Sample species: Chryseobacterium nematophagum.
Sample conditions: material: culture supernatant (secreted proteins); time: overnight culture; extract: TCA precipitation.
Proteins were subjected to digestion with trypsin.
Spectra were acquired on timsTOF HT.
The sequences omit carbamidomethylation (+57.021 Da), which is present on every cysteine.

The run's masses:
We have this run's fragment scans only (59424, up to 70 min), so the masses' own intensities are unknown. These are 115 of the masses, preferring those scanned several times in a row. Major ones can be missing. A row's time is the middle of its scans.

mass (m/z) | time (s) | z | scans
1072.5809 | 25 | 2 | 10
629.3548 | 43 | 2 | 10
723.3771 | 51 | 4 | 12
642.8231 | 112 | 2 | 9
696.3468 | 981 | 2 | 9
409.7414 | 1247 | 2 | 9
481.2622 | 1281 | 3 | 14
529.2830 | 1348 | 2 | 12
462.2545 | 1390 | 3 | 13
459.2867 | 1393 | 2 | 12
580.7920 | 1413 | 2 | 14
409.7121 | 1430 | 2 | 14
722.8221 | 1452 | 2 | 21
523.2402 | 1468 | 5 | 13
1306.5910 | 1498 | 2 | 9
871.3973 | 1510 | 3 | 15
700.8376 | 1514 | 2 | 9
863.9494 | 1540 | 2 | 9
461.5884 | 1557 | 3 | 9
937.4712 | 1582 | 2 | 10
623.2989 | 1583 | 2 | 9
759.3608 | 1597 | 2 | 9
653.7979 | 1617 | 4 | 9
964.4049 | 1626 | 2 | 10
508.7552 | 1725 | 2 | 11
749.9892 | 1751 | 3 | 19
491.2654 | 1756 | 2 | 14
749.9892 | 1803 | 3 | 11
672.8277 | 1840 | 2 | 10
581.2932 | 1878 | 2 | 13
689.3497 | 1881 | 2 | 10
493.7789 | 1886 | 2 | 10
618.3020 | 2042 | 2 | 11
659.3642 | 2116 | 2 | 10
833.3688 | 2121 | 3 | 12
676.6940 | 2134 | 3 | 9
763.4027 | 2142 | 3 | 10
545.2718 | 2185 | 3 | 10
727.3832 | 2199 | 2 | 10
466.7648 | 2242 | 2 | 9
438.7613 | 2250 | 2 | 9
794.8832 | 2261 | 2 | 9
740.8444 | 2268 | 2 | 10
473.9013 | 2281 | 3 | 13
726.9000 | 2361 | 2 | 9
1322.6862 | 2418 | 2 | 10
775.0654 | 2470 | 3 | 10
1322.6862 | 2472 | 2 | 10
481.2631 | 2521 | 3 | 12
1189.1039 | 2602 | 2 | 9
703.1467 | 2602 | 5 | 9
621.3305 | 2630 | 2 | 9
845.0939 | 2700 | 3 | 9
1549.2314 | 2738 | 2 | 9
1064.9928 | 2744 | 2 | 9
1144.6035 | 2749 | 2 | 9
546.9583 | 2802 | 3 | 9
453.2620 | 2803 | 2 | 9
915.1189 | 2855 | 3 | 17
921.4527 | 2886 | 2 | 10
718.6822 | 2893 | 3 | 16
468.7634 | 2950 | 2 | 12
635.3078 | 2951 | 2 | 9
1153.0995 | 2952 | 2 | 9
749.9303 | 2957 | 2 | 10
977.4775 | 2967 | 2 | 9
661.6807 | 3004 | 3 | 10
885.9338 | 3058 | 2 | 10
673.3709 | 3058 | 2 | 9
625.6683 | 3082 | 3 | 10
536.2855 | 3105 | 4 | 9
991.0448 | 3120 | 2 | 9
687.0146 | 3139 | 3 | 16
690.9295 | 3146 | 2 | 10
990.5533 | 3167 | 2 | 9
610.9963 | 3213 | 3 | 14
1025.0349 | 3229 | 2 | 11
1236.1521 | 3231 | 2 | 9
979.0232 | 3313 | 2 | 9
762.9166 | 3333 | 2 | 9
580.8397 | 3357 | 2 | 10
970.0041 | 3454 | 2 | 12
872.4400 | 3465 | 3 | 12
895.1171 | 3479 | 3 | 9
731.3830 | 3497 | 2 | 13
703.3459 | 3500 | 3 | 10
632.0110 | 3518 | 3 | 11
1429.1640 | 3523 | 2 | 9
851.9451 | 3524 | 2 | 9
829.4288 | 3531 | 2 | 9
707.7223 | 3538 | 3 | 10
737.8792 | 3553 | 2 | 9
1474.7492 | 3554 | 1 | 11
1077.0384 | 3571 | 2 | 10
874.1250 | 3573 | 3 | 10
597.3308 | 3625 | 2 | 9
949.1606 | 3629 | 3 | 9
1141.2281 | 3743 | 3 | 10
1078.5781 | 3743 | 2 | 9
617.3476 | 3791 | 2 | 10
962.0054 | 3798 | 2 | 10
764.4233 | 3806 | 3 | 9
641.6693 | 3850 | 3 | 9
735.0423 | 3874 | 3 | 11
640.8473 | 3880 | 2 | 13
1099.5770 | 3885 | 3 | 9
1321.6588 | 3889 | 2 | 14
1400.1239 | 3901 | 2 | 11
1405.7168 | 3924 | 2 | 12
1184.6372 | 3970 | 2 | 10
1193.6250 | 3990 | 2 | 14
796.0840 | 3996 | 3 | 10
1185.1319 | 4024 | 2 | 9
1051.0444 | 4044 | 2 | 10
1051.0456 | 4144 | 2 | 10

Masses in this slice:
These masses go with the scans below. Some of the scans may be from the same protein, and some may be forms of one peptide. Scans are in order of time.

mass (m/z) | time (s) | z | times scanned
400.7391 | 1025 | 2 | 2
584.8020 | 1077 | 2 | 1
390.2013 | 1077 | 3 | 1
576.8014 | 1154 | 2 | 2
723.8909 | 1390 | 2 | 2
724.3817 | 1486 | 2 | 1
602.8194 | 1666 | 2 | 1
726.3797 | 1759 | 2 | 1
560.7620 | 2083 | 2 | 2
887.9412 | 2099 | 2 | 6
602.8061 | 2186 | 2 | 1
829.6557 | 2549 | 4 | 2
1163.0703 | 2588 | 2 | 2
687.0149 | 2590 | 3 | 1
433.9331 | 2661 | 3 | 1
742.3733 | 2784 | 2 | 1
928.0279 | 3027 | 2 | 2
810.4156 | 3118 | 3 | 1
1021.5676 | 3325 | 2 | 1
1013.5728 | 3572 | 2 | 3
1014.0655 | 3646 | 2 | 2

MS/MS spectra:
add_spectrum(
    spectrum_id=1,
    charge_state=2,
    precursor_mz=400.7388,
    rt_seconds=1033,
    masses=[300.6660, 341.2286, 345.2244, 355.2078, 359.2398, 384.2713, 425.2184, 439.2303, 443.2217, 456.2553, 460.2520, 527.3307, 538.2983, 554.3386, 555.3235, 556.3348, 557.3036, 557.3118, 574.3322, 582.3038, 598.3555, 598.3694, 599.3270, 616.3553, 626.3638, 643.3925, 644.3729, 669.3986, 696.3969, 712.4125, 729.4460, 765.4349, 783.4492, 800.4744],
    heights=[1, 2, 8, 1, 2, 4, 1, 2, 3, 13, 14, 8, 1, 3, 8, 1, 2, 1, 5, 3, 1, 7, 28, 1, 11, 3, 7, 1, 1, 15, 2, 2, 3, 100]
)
Assignments: 800.4744 precursor, 599.3270 y5-NH3, 712.4125 y6-NH3, 460.2520 y4, 456.2553 b4, 626.3638 b6, 345.2244 y3, 527.3307 a5, 555.3235 b5, 598.3694 a6, 443.2217 y4-NH3, 341.2286 b3, 439.2303 b4-NH3, 729.4460 y6, 616.3553 y5, 538.2983 b5-NH3
Proposed peptides:
* ALRDVAR - 99%
Source protein: Phosphoglucosamine mutase (glmM, A0A3M7LF06)

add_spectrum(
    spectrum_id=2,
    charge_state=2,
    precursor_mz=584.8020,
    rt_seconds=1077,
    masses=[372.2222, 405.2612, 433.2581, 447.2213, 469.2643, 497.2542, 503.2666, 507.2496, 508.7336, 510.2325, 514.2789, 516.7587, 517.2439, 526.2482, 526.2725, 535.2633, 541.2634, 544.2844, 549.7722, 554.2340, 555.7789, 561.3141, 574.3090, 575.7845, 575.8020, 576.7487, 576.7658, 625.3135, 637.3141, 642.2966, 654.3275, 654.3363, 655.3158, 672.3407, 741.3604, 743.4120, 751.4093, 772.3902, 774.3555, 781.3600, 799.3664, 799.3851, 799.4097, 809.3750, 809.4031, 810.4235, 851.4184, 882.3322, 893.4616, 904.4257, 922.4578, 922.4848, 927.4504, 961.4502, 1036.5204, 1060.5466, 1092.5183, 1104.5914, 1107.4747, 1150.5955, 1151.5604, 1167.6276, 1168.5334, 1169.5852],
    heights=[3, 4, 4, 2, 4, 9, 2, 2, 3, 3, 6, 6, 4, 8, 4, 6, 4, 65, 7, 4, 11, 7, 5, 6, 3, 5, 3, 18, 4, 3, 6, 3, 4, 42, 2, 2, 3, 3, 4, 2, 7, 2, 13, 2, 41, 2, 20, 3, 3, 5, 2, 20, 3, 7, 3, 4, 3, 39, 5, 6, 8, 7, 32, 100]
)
Assignments: 544.2844 y6, 672.3407 y7, 809.4031 b7, 922.4848 y9, 625.3135 b5, 497.2542 b4, 526.2482 int(M(+15.99)IHQ), 561.3141 b5-CH4SO, 535.2633 y10(2+), 654.3275 y7-H2O, 433.2581 b4-CH4SO, 655.3158 y7-NH3, 526.2725 y6-H2O, 503.2666 y10-CH4SO(2+)
Proposed peptides:
* VM(+15.99)IHQPSGGAR - 99%
Source protein: ATP-dependent Clp protease proteolytic subunit (clpP, A0A3M7L7G1)

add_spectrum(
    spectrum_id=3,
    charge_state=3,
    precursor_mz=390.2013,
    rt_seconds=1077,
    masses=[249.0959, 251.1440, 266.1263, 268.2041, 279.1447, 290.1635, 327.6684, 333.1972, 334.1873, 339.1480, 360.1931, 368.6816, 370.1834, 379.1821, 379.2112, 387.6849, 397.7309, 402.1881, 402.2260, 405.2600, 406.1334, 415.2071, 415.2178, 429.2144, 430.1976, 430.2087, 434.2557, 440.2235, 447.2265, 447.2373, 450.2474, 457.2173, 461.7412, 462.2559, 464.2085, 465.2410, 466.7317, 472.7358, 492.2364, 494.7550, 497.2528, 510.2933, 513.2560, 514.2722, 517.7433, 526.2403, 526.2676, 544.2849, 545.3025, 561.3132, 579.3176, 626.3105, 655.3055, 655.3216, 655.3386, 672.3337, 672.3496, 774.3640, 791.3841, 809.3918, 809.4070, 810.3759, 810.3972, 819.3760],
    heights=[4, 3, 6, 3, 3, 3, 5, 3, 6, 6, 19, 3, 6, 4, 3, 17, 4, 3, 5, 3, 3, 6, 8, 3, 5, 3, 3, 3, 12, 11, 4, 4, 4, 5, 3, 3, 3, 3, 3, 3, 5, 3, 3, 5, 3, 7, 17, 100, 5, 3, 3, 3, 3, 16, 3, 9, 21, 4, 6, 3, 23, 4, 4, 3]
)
Same neutral mass as scan 2, at another charge and at about the same time. Shared peaks include scan 2's b4, b7, y6 and y7.
Assignments: 544.2849 y6, 809.4070 y8, 672.3496 y7, 360.1931 b3, 526.2676 y6-H2O, 655.3216 y7-NH3, 447.2265 y5, 526.2403 int(M(+15.99)IHQ), 791.3841 b7-H2O, 497.2528 b4, 327.6684 y7-H2O(2+), 461.7412 y9(2+), 809.3918 b7, 429.2144 y5-H2O, 430.2087 y5-NH3, 561.3132 b5-CH4SO
Proposed peptides:
* VM(+15.99)IHQPSGGAR - 99%
Source protein: ATP-dependent Clp protease proteolytic subunit (clpP, A0A3M7L7G1)

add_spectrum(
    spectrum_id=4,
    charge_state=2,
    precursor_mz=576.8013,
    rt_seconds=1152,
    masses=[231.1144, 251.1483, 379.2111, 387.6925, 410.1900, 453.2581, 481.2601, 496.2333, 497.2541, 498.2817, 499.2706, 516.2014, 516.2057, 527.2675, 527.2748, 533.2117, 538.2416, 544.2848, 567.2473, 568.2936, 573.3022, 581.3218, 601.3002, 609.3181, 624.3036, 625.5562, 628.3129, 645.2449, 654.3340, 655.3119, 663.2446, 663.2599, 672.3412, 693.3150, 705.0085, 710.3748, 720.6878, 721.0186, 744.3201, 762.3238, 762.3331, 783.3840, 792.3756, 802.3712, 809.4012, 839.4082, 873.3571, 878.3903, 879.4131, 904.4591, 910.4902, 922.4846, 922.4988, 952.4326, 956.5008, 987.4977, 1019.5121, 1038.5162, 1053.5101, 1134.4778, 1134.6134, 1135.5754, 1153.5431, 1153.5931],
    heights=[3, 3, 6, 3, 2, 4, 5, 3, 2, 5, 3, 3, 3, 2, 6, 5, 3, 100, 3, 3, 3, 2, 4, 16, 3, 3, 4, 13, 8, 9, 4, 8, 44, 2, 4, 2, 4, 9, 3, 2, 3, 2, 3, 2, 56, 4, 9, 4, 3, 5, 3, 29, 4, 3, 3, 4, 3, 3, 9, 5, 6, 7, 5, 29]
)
Compared with scan 3, the neutral mass is about 15.99 Da lighter. Recurring here: scan 3's y6, y7 and y8. Shifted by that mass: that scan's b4 to 481.2601.
Assignments: 544.2848 y6, 809.4012 y8, 672.3412 y7, 922.4846 y9, 609.3181 b5, 655.3119 y7-NH3, 654.3340 y7-H2O, 379.2111 int(IHQ), 481.2601 b4, 568.2936 precursor-NH3(2+), 231.1144 b2, 792.3756 y8-NH3, 251.1483 int(IH), 527.2675 y10(2+), 581.3218 a5
Proposed peptides:
* VMIHQPSGGAR - 99%
Source protein: ATP-dependent Clp protease proteolytic subunit (clpP, A0A3M7L7G1)

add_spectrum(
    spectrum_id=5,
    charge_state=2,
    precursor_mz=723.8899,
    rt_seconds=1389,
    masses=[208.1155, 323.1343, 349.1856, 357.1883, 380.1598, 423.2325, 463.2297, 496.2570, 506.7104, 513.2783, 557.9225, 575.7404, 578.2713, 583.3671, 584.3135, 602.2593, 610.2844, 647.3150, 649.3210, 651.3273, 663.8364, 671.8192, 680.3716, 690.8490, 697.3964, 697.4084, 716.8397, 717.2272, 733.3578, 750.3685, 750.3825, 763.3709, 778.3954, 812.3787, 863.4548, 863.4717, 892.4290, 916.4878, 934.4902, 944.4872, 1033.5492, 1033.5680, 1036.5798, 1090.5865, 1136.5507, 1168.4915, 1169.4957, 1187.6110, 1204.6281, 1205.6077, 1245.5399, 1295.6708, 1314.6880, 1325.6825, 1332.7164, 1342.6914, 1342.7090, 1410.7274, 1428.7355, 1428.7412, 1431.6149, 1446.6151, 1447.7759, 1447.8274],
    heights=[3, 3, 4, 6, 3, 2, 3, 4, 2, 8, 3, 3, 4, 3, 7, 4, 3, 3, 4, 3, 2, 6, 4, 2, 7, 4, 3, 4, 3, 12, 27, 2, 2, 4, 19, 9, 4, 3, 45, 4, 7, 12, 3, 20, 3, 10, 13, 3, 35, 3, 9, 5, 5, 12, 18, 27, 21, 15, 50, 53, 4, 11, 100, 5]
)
Assignments: 934.4902 y9, 1204.6281 y12, 1090.5865 y11, 863.4548 y8, 1332.7164 y13, 750.3685 y7, 1033.5680 y10, 513.2783 b5, 697.3964 b7, 584.3135 b6, 357.1883 b3, 496.2570 b5-NH3, 680.3716 b7-NH3, 349.1856 y3, 916.4878 y9-H2O, 1187.6110 y12-NH3, 733.3578 y7-NH3, 423.2325 y8-H2O(2+)
Proposed peptides:
* NKNGVAISNLSSSR - 99%
Source protein: Phosphoglucosamine mutase (glmM, A0A3M7LF06)

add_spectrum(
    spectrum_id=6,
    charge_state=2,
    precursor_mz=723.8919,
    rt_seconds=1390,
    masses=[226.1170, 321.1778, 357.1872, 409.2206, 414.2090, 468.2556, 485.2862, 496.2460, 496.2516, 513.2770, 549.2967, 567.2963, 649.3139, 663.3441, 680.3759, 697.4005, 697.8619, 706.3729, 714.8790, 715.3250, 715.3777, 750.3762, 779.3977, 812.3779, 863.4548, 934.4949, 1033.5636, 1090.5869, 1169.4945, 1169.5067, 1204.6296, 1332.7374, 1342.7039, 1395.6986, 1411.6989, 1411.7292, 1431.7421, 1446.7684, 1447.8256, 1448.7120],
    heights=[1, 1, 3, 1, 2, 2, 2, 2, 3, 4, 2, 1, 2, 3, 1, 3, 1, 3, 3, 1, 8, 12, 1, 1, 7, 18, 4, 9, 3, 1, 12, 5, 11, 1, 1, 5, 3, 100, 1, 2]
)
Same precursor as scan 5 and at about the same time. The peaks in common include that scan's b7, y7, y8, y9, y10, y11, y12 and y13.
Assignments: 1446.7684 precursor, 934.4949 y9, 1204.6296 y12, 750.3762 y7, 1090.5869 y11, 715.3777 precursor-NH3(2+), 863.4548 y8, 1332.7374 y13, 513.2770 b5, 1033.5636 y10, 714.8790 precursor-H2O(2+), 357.1872 b3, 697.4005 b7, 496.2516 b5-NH3, 663.3441 y6, 485.2862 a5, 549.2967 y5, 414.2090 b4, 567.2963 b6-NH3, 226.1170 b2-NH3, 680.3759 b7-NH3
Proposed peptides:
* NKNGVAISNLSSSR - 99%
Source protein: Phosphoglucosamine mutase (glmM, A0A3M7LF06)

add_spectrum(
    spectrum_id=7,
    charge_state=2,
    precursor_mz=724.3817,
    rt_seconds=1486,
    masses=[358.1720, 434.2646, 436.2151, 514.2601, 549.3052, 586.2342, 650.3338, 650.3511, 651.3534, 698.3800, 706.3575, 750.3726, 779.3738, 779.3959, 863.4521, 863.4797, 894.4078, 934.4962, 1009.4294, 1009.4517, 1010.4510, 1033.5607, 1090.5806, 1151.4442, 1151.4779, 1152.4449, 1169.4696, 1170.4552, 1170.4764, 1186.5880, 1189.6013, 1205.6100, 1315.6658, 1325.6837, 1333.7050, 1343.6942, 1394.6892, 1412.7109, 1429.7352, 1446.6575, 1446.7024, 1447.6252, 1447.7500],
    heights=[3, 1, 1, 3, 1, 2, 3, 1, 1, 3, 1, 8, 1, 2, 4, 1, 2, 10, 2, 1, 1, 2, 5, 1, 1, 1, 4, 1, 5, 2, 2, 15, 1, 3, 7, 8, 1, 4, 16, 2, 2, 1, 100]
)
Relative to scan 6, the neutral mass is about 0.98 Da heavier. The peaks in common include scan 6's y5, y7, y8, y9, y10 and y11. Moved by the same mass: that scan's b3 to 358.1720, b5 to 514.2601, b7 to 698.3800, y12 to 1205.6100, y13 to 1333.7050.
Assignments: 1447.7500 precursor, 1205.6100 y12, 934.4962 y9, 750.3726 y7, 1333.7050 y13, 1090.5806 y11, 863.4521 y8, 514.2601 b5, 358.1720 b3, 698.3800 b7, 1033.5607 y10, 1186.5880 b12, 436.2151 y4, 549.3052 y5
Proposed peptides:
* NKN(+0.98)GVAISNLSSSR - 99%
Source protein: Phosphoglucosamine mutase (glmM, A0A3M7LF06)

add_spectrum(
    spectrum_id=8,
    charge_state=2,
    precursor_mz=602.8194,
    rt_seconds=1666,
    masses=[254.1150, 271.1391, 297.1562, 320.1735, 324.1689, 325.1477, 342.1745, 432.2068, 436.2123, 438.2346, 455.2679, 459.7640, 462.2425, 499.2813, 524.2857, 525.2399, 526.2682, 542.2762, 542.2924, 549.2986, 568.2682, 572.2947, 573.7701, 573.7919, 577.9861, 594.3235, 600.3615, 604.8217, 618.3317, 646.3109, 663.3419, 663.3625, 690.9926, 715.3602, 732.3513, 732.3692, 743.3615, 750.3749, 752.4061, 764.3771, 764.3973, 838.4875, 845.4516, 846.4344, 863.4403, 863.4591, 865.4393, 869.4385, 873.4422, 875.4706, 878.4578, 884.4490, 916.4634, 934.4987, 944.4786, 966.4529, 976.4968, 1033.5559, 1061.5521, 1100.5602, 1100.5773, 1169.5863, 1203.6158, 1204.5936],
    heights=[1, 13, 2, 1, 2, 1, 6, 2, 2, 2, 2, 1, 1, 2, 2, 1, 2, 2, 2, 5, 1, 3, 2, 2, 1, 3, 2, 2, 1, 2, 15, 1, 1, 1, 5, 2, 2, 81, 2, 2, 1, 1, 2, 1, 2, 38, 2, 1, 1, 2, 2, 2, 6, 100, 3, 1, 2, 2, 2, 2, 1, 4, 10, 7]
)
Compared with scan 5, the neutral mass is about 242.14 Da lighter. Shared peaks include scan 5's y7, y8, y9 and y10. Shifted by that mass: that scan's b5 to 271.1391 (b3 here), b6 to 342.1745 (b4 here).
Assignments: 934.4987 y9, 750.3749 y7, 863.4591 y8, 663.3419 y6, 271.1391 b3, 342.1745 b4, 549.2986 y5, 436.2123 y4, 524.2857 b6-H2O, 438.2346 b5-NH3, 542.2924 b6, 324.1689 b4-H2O, 752.4061 b8-NH3, 732.3692 y7-H2O, 845.4516 y8-H2O, 1033.5559 y10, 455.2679 b5, 646.3109 y6-NH3, 254.1150 b3-NH3, 325.1477 b4-NH3, 846.4344 y8-NH3
Proposed peptides:
* NGVAISNLSSSR - 99%
Source protein: Phosphoglucosamine mutase (glmM, A0A3M7LF06)

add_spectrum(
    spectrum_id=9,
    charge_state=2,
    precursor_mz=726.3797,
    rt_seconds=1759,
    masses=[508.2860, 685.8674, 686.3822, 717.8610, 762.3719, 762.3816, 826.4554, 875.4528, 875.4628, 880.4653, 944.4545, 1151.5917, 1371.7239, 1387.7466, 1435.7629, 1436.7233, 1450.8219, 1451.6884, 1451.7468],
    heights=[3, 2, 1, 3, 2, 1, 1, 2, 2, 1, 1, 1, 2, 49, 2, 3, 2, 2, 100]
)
Assignments: 1451.7468 precursor, 717.8610 precursor-NH3(2+), 508.2860 y4, 944.4545 b8, 880.4653 b8-CH4SO
Proposed peptides:
* RLNVAQM(+15.99)DVFSR - 60%
Source protein: ATP-dependent Clp protease proteolytic subunit (clpP, A0A3M7L7G1), if the peptide is right

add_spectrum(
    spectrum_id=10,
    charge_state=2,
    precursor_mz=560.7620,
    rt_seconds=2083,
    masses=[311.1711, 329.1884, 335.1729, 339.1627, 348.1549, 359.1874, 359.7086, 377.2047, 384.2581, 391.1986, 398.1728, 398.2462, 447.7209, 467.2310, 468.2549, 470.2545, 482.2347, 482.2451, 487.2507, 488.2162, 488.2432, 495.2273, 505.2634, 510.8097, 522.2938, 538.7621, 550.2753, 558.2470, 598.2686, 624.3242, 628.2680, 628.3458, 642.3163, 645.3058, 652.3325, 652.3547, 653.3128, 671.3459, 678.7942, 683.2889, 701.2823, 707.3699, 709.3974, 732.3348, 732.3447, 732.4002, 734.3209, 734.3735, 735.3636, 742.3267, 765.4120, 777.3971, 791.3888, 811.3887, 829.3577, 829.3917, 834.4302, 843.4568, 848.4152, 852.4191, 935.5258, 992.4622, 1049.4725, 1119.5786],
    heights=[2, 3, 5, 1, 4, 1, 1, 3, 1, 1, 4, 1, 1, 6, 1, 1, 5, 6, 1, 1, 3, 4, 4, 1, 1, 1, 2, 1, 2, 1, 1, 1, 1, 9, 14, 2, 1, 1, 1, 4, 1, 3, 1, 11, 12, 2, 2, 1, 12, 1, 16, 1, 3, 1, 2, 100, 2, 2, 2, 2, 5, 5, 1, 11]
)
Assignments: 829.3917 y7, 732.3348 y6, 645.3058 y5, 482.2451 y4, 992.4622 y8, 335.1729 y3, 348.1549 int(YPS), 683.2889 int(PSYFMG), 398.1728 int(SYF), 1049.4725 y9, 811.3887 y7-H2O, 488.2162 y8-NH3(2+), 628.2680 y5-NH3
Proposed peptides:
* AGYPSYFMGK - 99%
Source protein: Phosphoglucosamine mutase (glmM, A0A3M7LF06)
Probable second peptide in the scan: ADGLIFQTEK/2 at m/z 561.30, with 377.2047 y3, 505.2634 y4, 652.3325 y5, 765.4120 y6

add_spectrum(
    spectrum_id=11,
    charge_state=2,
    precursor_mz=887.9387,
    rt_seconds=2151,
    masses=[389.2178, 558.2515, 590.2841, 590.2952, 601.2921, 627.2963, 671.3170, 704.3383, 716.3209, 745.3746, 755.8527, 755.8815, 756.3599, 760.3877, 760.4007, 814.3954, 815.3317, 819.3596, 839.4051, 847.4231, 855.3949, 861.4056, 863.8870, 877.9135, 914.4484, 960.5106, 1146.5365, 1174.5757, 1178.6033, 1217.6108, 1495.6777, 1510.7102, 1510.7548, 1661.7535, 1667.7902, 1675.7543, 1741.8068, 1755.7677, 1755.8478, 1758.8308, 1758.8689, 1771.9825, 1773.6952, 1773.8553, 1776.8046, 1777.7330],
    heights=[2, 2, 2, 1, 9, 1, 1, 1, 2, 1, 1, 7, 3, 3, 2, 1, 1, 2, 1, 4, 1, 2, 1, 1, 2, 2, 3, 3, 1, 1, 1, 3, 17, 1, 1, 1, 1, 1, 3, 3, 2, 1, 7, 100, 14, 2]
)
Assignments: 601.2921 y5, 1174.5757 b11, 914.4484 y8, 861.4056 b8, 558.2515 b5, 716.3209 y6, 389.2178 y3, 1217.6108 y11
Proposed peptides:
* KENADFGVVVDPDVDR - 90%
Source protein: Phosphoglucosamine mutase (glmM, A0A3M7LF06)

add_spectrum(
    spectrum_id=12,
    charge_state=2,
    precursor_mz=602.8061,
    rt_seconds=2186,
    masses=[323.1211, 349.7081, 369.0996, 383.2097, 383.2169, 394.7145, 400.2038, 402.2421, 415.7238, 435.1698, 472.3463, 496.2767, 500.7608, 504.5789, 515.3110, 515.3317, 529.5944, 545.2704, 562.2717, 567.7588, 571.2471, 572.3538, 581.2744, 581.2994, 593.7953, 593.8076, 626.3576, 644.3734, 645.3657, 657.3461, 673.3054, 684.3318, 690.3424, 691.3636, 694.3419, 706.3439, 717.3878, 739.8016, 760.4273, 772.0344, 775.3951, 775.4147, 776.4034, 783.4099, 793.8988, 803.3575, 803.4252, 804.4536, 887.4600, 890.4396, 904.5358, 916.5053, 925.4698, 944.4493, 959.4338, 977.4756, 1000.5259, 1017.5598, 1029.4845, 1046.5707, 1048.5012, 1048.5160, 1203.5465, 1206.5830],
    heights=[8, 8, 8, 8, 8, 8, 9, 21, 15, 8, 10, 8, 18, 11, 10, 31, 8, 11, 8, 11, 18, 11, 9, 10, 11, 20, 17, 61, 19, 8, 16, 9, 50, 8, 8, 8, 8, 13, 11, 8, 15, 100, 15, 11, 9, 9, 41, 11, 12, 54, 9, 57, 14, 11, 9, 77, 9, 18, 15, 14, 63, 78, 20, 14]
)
Assignments: 775.4147 y6, 1048.5160 y9, 977.4756 y8, 644.3734 y5, 890.4396 y7, 515.3317 y4, 402.2421 y3, 626.3576 y5-H2O, 593.7953 precursor-H2O(2+), 803.3575 b8
Proposed peptides:
* GVASDMEINLR - 99%
Source protein: ATP-dependent Clp protease proteolytic subunit (clpP, A0A3M7L7G1)

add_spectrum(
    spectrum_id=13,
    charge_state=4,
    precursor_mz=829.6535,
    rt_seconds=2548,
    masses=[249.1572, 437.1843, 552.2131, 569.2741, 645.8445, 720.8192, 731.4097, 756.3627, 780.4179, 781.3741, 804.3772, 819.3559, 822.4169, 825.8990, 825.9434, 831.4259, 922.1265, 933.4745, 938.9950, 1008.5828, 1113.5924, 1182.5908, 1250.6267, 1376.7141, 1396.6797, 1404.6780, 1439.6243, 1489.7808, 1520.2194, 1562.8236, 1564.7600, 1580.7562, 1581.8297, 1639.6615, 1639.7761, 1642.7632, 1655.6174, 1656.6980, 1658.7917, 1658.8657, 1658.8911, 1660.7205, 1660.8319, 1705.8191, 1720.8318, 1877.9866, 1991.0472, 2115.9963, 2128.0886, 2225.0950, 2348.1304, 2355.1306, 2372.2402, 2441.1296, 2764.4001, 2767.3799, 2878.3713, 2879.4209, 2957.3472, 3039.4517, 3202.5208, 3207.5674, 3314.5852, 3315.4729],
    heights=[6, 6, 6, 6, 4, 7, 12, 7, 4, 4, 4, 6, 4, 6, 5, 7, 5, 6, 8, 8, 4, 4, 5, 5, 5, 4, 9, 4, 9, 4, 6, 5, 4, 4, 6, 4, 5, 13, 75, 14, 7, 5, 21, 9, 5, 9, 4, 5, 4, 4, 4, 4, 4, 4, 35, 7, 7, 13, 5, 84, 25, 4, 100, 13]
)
Assignments: 3039.4517 y26, 2764.4001 y24, 3202.5208 y27, 2879.4209 y25, 1520.2194 y26(2+), 1439.6243 b12, 938.9950 y16(2+), 249.1572 a2, 933.4745 y8, 552.2131 b4, 437.1843 b3, 825.9434 y14(2+), 2957.3472 b25, 922.1265 y24(3+), 2115.9963 b18-NH3, 1991.0472 y17, 2128.0886 y18, 2372.2402 y20
Proposed peptides:
* LYCDPTGHFPHNPEPLKEHLGDICELVK - 90%
Source protein: Phosphoglucosamine mutase (glmM, A0A3M7LF06)

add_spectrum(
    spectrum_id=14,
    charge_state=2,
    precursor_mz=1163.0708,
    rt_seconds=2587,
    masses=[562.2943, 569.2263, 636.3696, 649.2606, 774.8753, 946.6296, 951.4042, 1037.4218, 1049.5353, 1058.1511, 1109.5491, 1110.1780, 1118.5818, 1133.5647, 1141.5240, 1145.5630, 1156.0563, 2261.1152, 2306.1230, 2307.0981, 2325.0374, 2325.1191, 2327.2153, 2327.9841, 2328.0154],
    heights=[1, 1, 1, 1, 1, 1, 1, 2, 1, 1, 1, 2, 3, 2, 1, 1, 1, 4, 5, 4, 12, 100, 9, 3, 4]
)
Assignments: 2325.1191 precursor, 1118.5818 y10, 1037.4218 b9, 569.2263 b5
Proposed peptides:
* THNSEYFASAVGEVNVVNLM(+15.99)K - 60%
Source protein: Phosphoglucosamine mutase (glmM, A0A3M7LF06), if the peptide is right

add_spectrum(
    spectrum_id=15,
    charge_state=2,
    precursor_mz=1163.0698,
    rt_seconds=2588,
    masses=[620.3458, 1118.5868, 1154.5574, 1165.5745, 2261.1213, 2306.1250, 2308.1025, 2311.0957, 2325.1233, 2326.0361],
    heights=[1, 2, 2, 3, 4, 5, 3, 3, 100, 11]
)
Assignments: 2325.1233 precursor, 1154.5574 precursor-NH3(2+), 1118.5868 y10, 620.3458 y5
Proposed peptides:
* THNSEYFASAVGEVNVVNLM(+15.99)K - 60%
Source protein: Phosphoglucosamine mutase (glmM, A0A3M7LF06), if the peptide is right

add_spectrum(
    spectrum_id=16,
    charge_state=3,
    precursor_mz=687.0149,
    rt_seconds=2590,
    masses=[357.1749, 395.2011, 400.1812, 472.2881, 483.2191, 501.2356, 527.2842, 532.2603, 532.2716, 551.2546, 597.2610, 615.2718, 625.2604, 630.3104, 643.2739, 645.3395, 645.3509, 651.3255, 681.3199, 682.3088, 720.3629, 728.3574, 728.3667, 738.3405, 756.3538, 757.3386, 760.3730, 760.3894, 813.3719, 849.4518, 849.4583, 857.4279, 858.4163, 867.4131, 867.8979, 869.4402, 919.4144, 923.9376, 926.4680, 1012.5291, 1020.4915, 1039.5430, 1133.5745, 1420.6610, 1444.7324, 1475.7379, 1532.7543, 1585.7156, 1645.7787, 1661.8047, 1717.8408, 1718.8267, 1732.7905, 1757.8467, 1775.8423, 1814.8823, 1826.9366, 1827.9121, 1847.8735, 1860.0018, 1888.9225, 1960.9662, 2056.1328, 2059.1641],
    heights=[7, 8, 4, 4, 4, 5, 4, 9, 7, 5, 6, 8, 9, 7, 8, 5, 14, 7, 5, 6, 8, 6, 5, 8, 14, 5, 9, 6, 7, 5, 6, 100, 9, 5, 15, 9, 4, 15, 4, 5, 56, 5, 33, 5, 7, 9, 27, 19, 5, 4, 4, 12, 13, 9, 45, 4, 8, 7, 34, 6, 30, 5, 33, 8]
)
Assignments: 857.4279 y7, 1020.4915 y8, 1775.8423 y17, 1133.5745 y9, 1888.9225 y18, 1532.7543 y14, 645.3509 y5, 756.3538 b9, 1718.8267 y16, 532.2603 y4, 760.3730 y6, 1757.8467 y17-H2O, 1475.7379 y13, 738.3405 b9-H2O, 395.2011 y3, 813.3719 b10, 630.3104 y18(3+), 1827.9121 b18, 357.1749 int(IGGE), 682.3088 b8-NH3, 728.3574 a9, 1039.5430 b12, 681.3199 b8-H2O, 1661.8047 y15, 926.4680 b11, 527.2842 b6
Proposed peptides:
* AVIGGEGN(+0.98)GGIIYPDLHYGR - 95%
Source protein: Phosphoglucosamine mutase (glmM, A0A3M7LF06)

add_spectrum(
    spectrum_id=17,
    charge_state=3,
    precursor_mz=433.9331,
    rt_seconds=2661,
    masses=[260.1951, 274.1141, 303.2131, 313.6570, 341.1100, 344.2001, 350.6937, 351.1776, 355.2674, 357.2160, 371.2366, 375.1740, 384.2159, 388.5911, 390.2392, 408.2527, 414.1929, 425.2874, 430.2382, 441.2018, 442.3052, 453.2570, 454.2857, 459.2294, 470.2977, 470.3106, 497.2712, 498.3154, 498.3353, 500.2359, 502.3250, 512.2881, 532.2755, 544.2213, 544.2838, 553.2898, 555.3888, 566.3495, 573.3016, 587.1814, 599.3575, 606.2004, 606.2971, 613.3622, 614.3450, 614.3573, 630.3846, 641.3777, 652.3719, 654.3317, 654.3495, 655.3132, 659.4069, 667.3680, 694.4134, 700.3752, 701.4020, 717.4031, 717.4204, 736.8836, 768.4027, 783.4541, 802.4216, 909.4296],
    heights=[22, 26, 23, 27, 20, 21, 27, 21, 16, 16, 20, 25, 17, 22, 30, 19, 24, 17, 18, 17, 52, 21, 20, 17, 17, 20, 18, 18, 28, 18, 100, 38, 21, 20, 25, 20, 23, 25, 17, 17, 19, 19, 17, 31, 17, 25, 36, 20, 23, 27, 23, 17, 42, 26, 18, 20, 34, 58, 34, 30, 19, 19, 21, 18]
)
Assignments: no assignments
Proposed peptides: not identified

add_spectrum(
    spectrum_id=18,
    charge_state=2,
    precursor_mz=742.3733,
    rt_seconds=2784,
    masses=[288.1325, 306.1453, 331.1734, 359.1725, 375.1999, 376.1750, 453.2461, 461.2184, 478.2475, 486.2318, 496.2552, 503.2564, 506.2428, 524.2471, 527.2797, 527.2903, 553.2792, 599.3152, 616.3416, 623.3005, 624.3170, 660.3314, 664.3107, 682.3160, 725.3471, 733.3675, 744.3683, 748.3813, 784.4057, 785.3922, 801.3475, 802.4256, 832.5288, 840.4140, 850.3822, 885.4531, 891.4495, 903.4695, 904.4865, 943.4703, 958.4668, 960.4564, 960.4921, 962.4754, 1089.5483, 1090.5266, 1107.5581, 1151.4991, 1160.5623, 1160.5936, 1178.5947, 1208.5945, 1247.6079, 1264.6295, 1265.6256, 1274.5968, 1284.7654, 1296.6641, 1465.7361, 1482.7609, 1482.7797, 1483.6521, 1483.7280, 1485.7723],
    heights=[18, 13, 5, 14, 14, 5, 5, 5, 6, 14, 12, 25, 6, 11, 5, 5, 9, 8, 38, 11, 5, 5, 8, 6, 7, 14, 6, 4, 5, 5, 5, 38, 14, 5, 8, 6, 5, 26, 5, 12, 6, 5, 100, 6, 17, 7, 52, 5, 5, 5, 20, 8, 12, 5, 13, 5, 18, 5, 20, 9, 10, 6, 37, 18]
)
Assignments: 960.4921 y8, 1107.5581 y9, 802.4256 y6, 616.3416 y5, 1483.7280 precursor, 903.4695 y7, 503.2564 y4, 1178.5947 y10, 288.1325 b3-H2O, 1089.5483 y9-H2O, 359.1725 b4-H2O, 733.3675 precursor-H2O(2+), 486.2318 y4-NH3, 375.1999 y3, 306.1453 b3, 1265.6256 y11, 943.4703 y8-NH3, 496.2552 a5, 1247.6079 y11-H2O, 524.2471 b5, 664.3107 b7-H2O, 599.3152 y5-NH3, 850.3822 b8-H2O, 1090.5266 y9-NH3, 506.2428 b5-H2O, 885.4531 y7-H2O, 682.3160 b7, 624.3170 y11-H2O(2+), 785.3922 y6-NH3, 1160.5936 y10-H2O
Proposed peptides:
* FASAFGTWLQNNK - 99%
Source protein: Phosphoglucosamine mutase (glmM, A0A3M7LF06)

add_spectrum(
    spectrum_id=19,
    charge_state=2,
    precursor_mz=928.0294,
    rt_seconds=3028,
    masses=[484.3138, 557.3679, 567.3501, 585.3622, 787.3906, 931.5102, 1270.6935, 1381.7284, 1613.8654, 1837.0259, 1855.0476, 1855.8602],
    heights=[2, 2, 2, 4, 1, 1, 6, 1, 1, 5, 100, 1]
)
Assignments: 1855.0476 precursor, 1270.6935 y11, 585.3622 b5, 484.3138 b4, 567.3501 b5-H2O, 557.3679 a5, 1381.7284 b12, 931.5102 y8, 1613.8654 y14
Proposed peptides:
* KIELTPEINVDEILTK - 90%
Source protein: Phosphoglucosamine mutase (glmM, A0A3M7LF06)

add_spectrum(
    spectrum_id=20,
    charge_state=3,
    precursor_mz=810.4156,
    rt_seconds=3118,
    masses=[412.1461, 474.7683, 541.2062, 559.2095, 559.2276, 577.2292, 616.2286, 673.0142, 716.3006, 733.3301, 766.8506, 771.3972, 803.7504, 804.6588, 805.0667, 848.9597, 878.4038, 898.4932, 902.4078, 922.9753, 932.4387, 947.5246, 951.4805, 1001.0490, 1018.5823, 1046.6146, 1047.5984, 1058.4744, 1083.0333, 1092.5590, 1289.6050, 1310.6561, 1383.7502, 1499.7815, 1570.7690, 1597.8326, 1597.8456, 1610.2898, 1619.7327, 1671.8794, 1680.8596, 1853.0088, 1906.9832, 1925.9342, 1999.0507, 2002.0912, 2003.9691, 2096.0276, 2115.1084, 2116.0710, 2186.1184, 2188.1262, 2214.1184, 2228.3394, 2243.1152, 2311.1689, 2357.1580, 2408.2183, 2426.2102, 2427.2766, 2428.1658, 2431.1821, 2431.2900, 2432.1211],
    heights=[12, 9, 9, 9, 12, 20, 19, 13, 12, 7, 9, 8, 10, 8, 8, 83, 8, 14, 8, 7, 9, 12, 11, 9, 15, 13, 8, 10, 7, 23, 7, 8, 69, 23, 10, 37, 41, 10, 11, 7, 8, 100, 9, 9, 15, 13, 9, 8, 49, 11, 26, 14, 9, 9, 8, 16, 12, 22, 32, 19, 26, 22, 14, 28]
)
Assignments: 1853.0088 y17, 848.9597 y15(2+), 1383.7502 y12, 2115.1084 y19, 1597.8456 y14, 2186.1184 y20, 577.2292 b5, 616.2286 b6-H2O, 898.4932 y16(2+), 412.1461 b4-H2O, 716.3006 b7-NH3, 1925.9342 b18, 559.2095 b5-H2O
Proposed peptides:
* ENADFGVVVDPDVDRLALIDEK - 90%
Source protein: Phosphoglucosamine mutase (glmM, A0A3M7LF06)

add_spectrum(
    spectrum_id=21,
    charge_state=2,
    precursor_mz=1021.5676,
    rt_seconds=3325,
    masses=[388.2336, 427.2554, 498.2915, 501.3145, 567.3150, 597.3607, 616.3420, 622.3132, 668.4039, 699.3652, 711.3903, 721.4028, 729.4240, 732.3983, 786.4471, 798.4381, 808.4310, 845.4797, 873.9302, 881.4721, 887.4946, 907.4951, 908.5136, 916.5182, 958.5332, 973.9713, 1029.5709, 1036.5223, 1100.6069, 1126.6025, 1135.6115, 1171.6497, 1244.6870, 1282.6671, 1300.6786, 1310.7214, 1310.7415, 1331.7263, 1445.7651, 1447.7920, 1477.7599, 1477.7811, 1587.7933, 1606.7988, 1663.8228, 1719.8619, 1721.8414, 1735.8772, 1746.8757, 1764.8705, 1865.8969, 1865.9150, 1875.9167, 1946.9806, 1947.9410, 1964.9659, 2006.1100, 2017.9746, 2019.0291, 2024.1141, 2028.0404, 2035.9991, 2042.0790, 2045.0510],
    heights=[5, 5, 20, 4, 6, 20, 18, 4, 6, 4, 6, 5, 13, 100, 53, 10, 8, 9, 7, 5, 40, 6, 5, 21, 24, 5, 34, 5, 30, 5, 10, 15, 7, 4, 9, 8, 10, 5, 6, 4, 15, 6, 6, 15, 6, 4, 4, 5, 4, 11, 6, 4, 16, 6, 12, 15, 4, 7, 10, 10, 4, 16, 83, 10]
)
Assignments: 732.3983 y6, 916.5182 y8, 498.2915 b5, 597.3607 b6, 798.4381 b8, 845.4797 y7, 808.4310 y16(2+), 1310.7214 b14, 1244.6870 y12, 1445.7651 y14, 711.3903 b7, 881.4721 b9-H2O, 1126.6025 b12, 427.2554 b4, 1331.7263 y13
Proposed peptides:
* VVLDAVNSTGGIAIPM(+15.99)LLDK - 90%
Source protein: Phosphoglucosamine mutase (glmM, A0A3M7LF06)

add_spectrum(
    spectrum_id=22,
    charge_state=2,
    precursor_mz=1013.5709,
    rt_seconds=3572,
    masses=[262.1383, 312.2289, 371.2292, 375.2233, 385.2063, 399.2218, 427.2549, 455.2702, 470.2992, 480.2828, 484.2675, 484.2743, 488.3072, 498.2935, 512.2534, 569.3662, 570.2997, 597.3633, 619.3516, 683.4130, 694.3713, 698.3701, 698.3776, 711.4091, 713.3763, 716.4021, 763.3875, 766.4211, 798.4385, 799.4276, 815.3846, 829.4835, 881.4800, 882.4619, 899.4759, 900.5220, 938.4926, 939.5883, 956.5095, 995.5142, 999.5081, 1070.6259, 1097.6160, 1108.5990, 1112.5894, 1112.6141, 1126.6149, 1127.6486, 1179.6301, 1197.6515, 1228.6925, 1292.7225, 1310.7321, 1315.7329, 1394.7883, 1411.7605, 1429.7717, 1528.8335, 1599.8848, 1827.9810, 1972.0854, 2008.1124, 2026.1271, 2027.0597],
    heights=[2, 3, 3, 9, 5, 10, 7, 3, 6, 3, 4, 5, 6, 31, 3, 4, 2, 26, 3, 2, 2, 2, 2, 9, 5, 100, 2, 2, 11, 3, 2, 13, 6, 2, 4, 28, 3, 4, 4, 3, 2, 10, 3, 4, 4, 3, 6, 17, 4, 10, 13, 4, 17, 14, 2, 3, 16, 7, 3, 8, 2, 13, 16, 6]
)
Compared with scan 21, this peptide measures about 15.99 Da lighter. Recurring here: that scan's b4, b5, b6, b8, b12 and b14. Shifted by that mass: scan 21's y6 to 716.4021, y7 to 829.4835, y8 to 900.5220, y12 to 1228.6925, y13 to 1315.7329.
Assignments: 716.4021 y6, 498.2935 b5, 900.5220 y8, 597.3633 b6, 1310.7321 b14, 1127.6486 y11, 1429.7717 y14, 2026.1271 precursor, 1315.7329 y13, 1228.6925 y12, 829.4835 y7, 798.4385 b8, 1070.6259 y10, 399.2218 int(VLDA), 1197.6515 b13, 711.4091 b7, 375.2233 y3, 1827.9810 y18, 427.2549 b4, 1528.8335 y15, 881.4800 b9-H2O, 1126.6149 b12, 488.3072 y4, 470.2992 y4-H2O, 569.3662 a6, 956.5095 b10, 1179.6301 b13-H2O, 899.4759 b9, 1108.5990 b12-H2O, 1292.7225 b14-H2O, 938.4926 b10-H2O, 480.2828 b5-H2O, 619.3516 y5, 995.5142 b11-H2O, 1599.8848 y16, 312.2289 b3, 455.2702 int(IPML), 1411.7605 y14-H2O, 262.1383 y2, 698.3776 y6-H2O, 882.4619 b9-NH3, 694.3713 b7-NH3, 570.2997 int(PMLLD), 683.4130 a7
Proposed peptides:
* VVLDAVNSTGGIAIPMLLDK - 99%
Source protein: Phosphoglucosamine mutase (glmM, A0A3M7LF06)

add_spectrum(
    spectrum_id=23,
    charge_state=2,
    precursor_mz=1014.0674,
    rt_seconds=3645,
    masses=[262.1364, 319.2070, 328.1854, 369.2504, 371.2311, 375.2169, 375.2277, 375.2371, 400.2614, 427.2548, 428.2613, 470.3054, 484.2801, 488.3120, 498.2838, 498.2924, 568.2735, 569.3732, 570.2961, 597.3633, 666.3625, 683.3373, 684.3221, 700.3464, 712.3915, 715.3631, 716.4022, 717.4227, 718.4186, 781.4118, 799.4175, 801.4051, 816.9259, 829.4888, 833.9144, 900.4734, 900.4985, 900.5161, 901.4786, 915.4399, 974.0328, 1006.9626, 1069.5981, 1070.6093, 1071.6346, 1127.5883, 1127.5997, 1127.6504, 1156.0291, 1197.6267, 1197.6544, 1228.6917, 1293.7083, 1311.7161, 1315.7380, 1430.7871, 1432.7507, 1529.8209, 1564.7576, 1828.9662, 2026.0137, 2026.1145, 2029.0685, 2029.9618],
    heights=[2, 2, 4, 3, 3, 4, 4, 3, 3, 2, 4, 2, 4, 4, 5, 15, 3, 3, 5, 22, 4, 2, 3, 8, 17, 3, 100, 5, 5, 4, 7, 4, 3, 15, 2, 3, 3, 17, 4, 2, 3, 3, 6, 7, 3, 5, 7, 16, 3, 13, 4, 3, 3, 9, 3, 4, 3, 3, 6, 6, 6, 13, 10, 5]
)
Relative to scan 22, this peptide measures about 0.99 Da heavier. The peaks in common include that scan's y4, y6, y7, y8, y10, y11, y12 and y13. Moved by the same mass: scan 22's b7 to 712.3915, b8 to 799.4175, b9 to 900.4734, b12 to 1127.5997, b14 to 1311.7161.
Assignments: 716.4022 y6, 597.3633 b6, 712.3915 b7, 900.5161 y8, 1127.6504 y11, 498.2924 b5, 829.4888 y7, 1311.7161 b14, 799.4175 b8, 1070.6093 y10, 1127.5997 b12, 1828.9662 y18, 570.2961 int(PMLLD), 375.2277 y3, 488.3120 y4, 328.1854 int(VLD), 901.4786 b9 13C, 781.4118 b8-H2O, 900.4734 b9, 1228.6917 y12, 1315.7380 y13, 1293.7083 b14-H2O, 1529.8209 y15, 427.2548 b4, 470.3054 y4-H2O, 262.1364 y2
Proposed peptides:
* VVLDAVN(+0.98)STGGIAIPMLLDK - 99%
Source protein: Phosphoglucosamine mutase (glmM, A0A3M7LF06)

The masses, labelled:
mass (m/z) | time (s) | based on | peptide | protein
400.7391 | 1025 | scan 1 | ALRDVAR | glmM
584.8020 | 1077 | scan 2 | VM(+15.99)IHQPSGGAR | clpP
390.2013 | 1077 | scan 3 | VM(+15.99)IHQPSGGAR | clpP
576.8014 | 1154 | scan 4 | VMIHQPSGGAR | clpP
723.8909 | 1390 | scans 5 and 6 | NKNGVAISNLSSSR | glmM
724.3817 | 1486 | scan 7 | NKN(+0.98)GVAISNLSSSR | glmM
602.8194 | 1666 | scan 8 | NGVAISNLSSSR | glmM
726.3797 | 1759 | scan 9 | RLNVAQM(+15.99)DVFSR (uncertain) | clpP, if the peptide is right
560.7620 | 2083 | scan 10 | AGYPSYFMGK | glmM
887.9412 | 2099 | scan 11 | KENADFGVVVDPDVDR | glmM
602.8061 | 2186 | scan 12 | GVASDMEINLR | clpP
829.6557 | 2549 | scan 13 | LYCDPTGHFPHNPEPLKEHLGDICELVK | glmM
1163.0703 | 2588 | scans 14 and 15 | THNSEYFASAVGEVNVVNLM(+15.99)K (uncertain) | glmM, if the peptide is right
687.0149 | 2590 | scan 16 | AVIGGEGN(+0.98)GGIIYPDLHYGR | glmM
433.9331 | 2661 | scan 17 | unlabelled | -
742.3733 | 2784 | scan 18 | FASAFGTWLQNNK | glmM
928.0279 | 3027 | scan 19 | KIELTPEINVDEILTK | glmM
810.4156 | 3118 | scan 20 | ENADFGVVVDPDVDRLALIDEK | glmM
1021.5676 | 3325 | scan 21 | VVLDAVNSTGGIAIPM(+15.99)LLDK | glmM
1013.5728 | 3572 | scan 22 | VVLDAVNSTGGIAIPMLLDK | glmM
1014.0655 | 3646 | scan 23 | VVLDAVN(+0.98)STGGIAIPMLLDK | glmM

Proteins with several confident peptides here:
- Scans 1, 5, 6, 7, 8, 10, 11, 13, 16, 18, 19, 20, 21, 22 and 23: 11 peptides of Phosphoglucosamine mutase (glmM, A0A3M7LF06). These scans cover residues 30-42, 185-204, 212-262, 282-302, 327-346, 371-380 and 382-397 of its 460 residues. Scans 14 and 15 may belong here too.
- Scans 2, 3, 4 and 12: 2 peptides of ATP-dependent Clp protease proteolytic subunit (clpP, A0A3M7L7G1). These scans cover residues 151-172 of its 228 residues. Scan 9 may belong here too.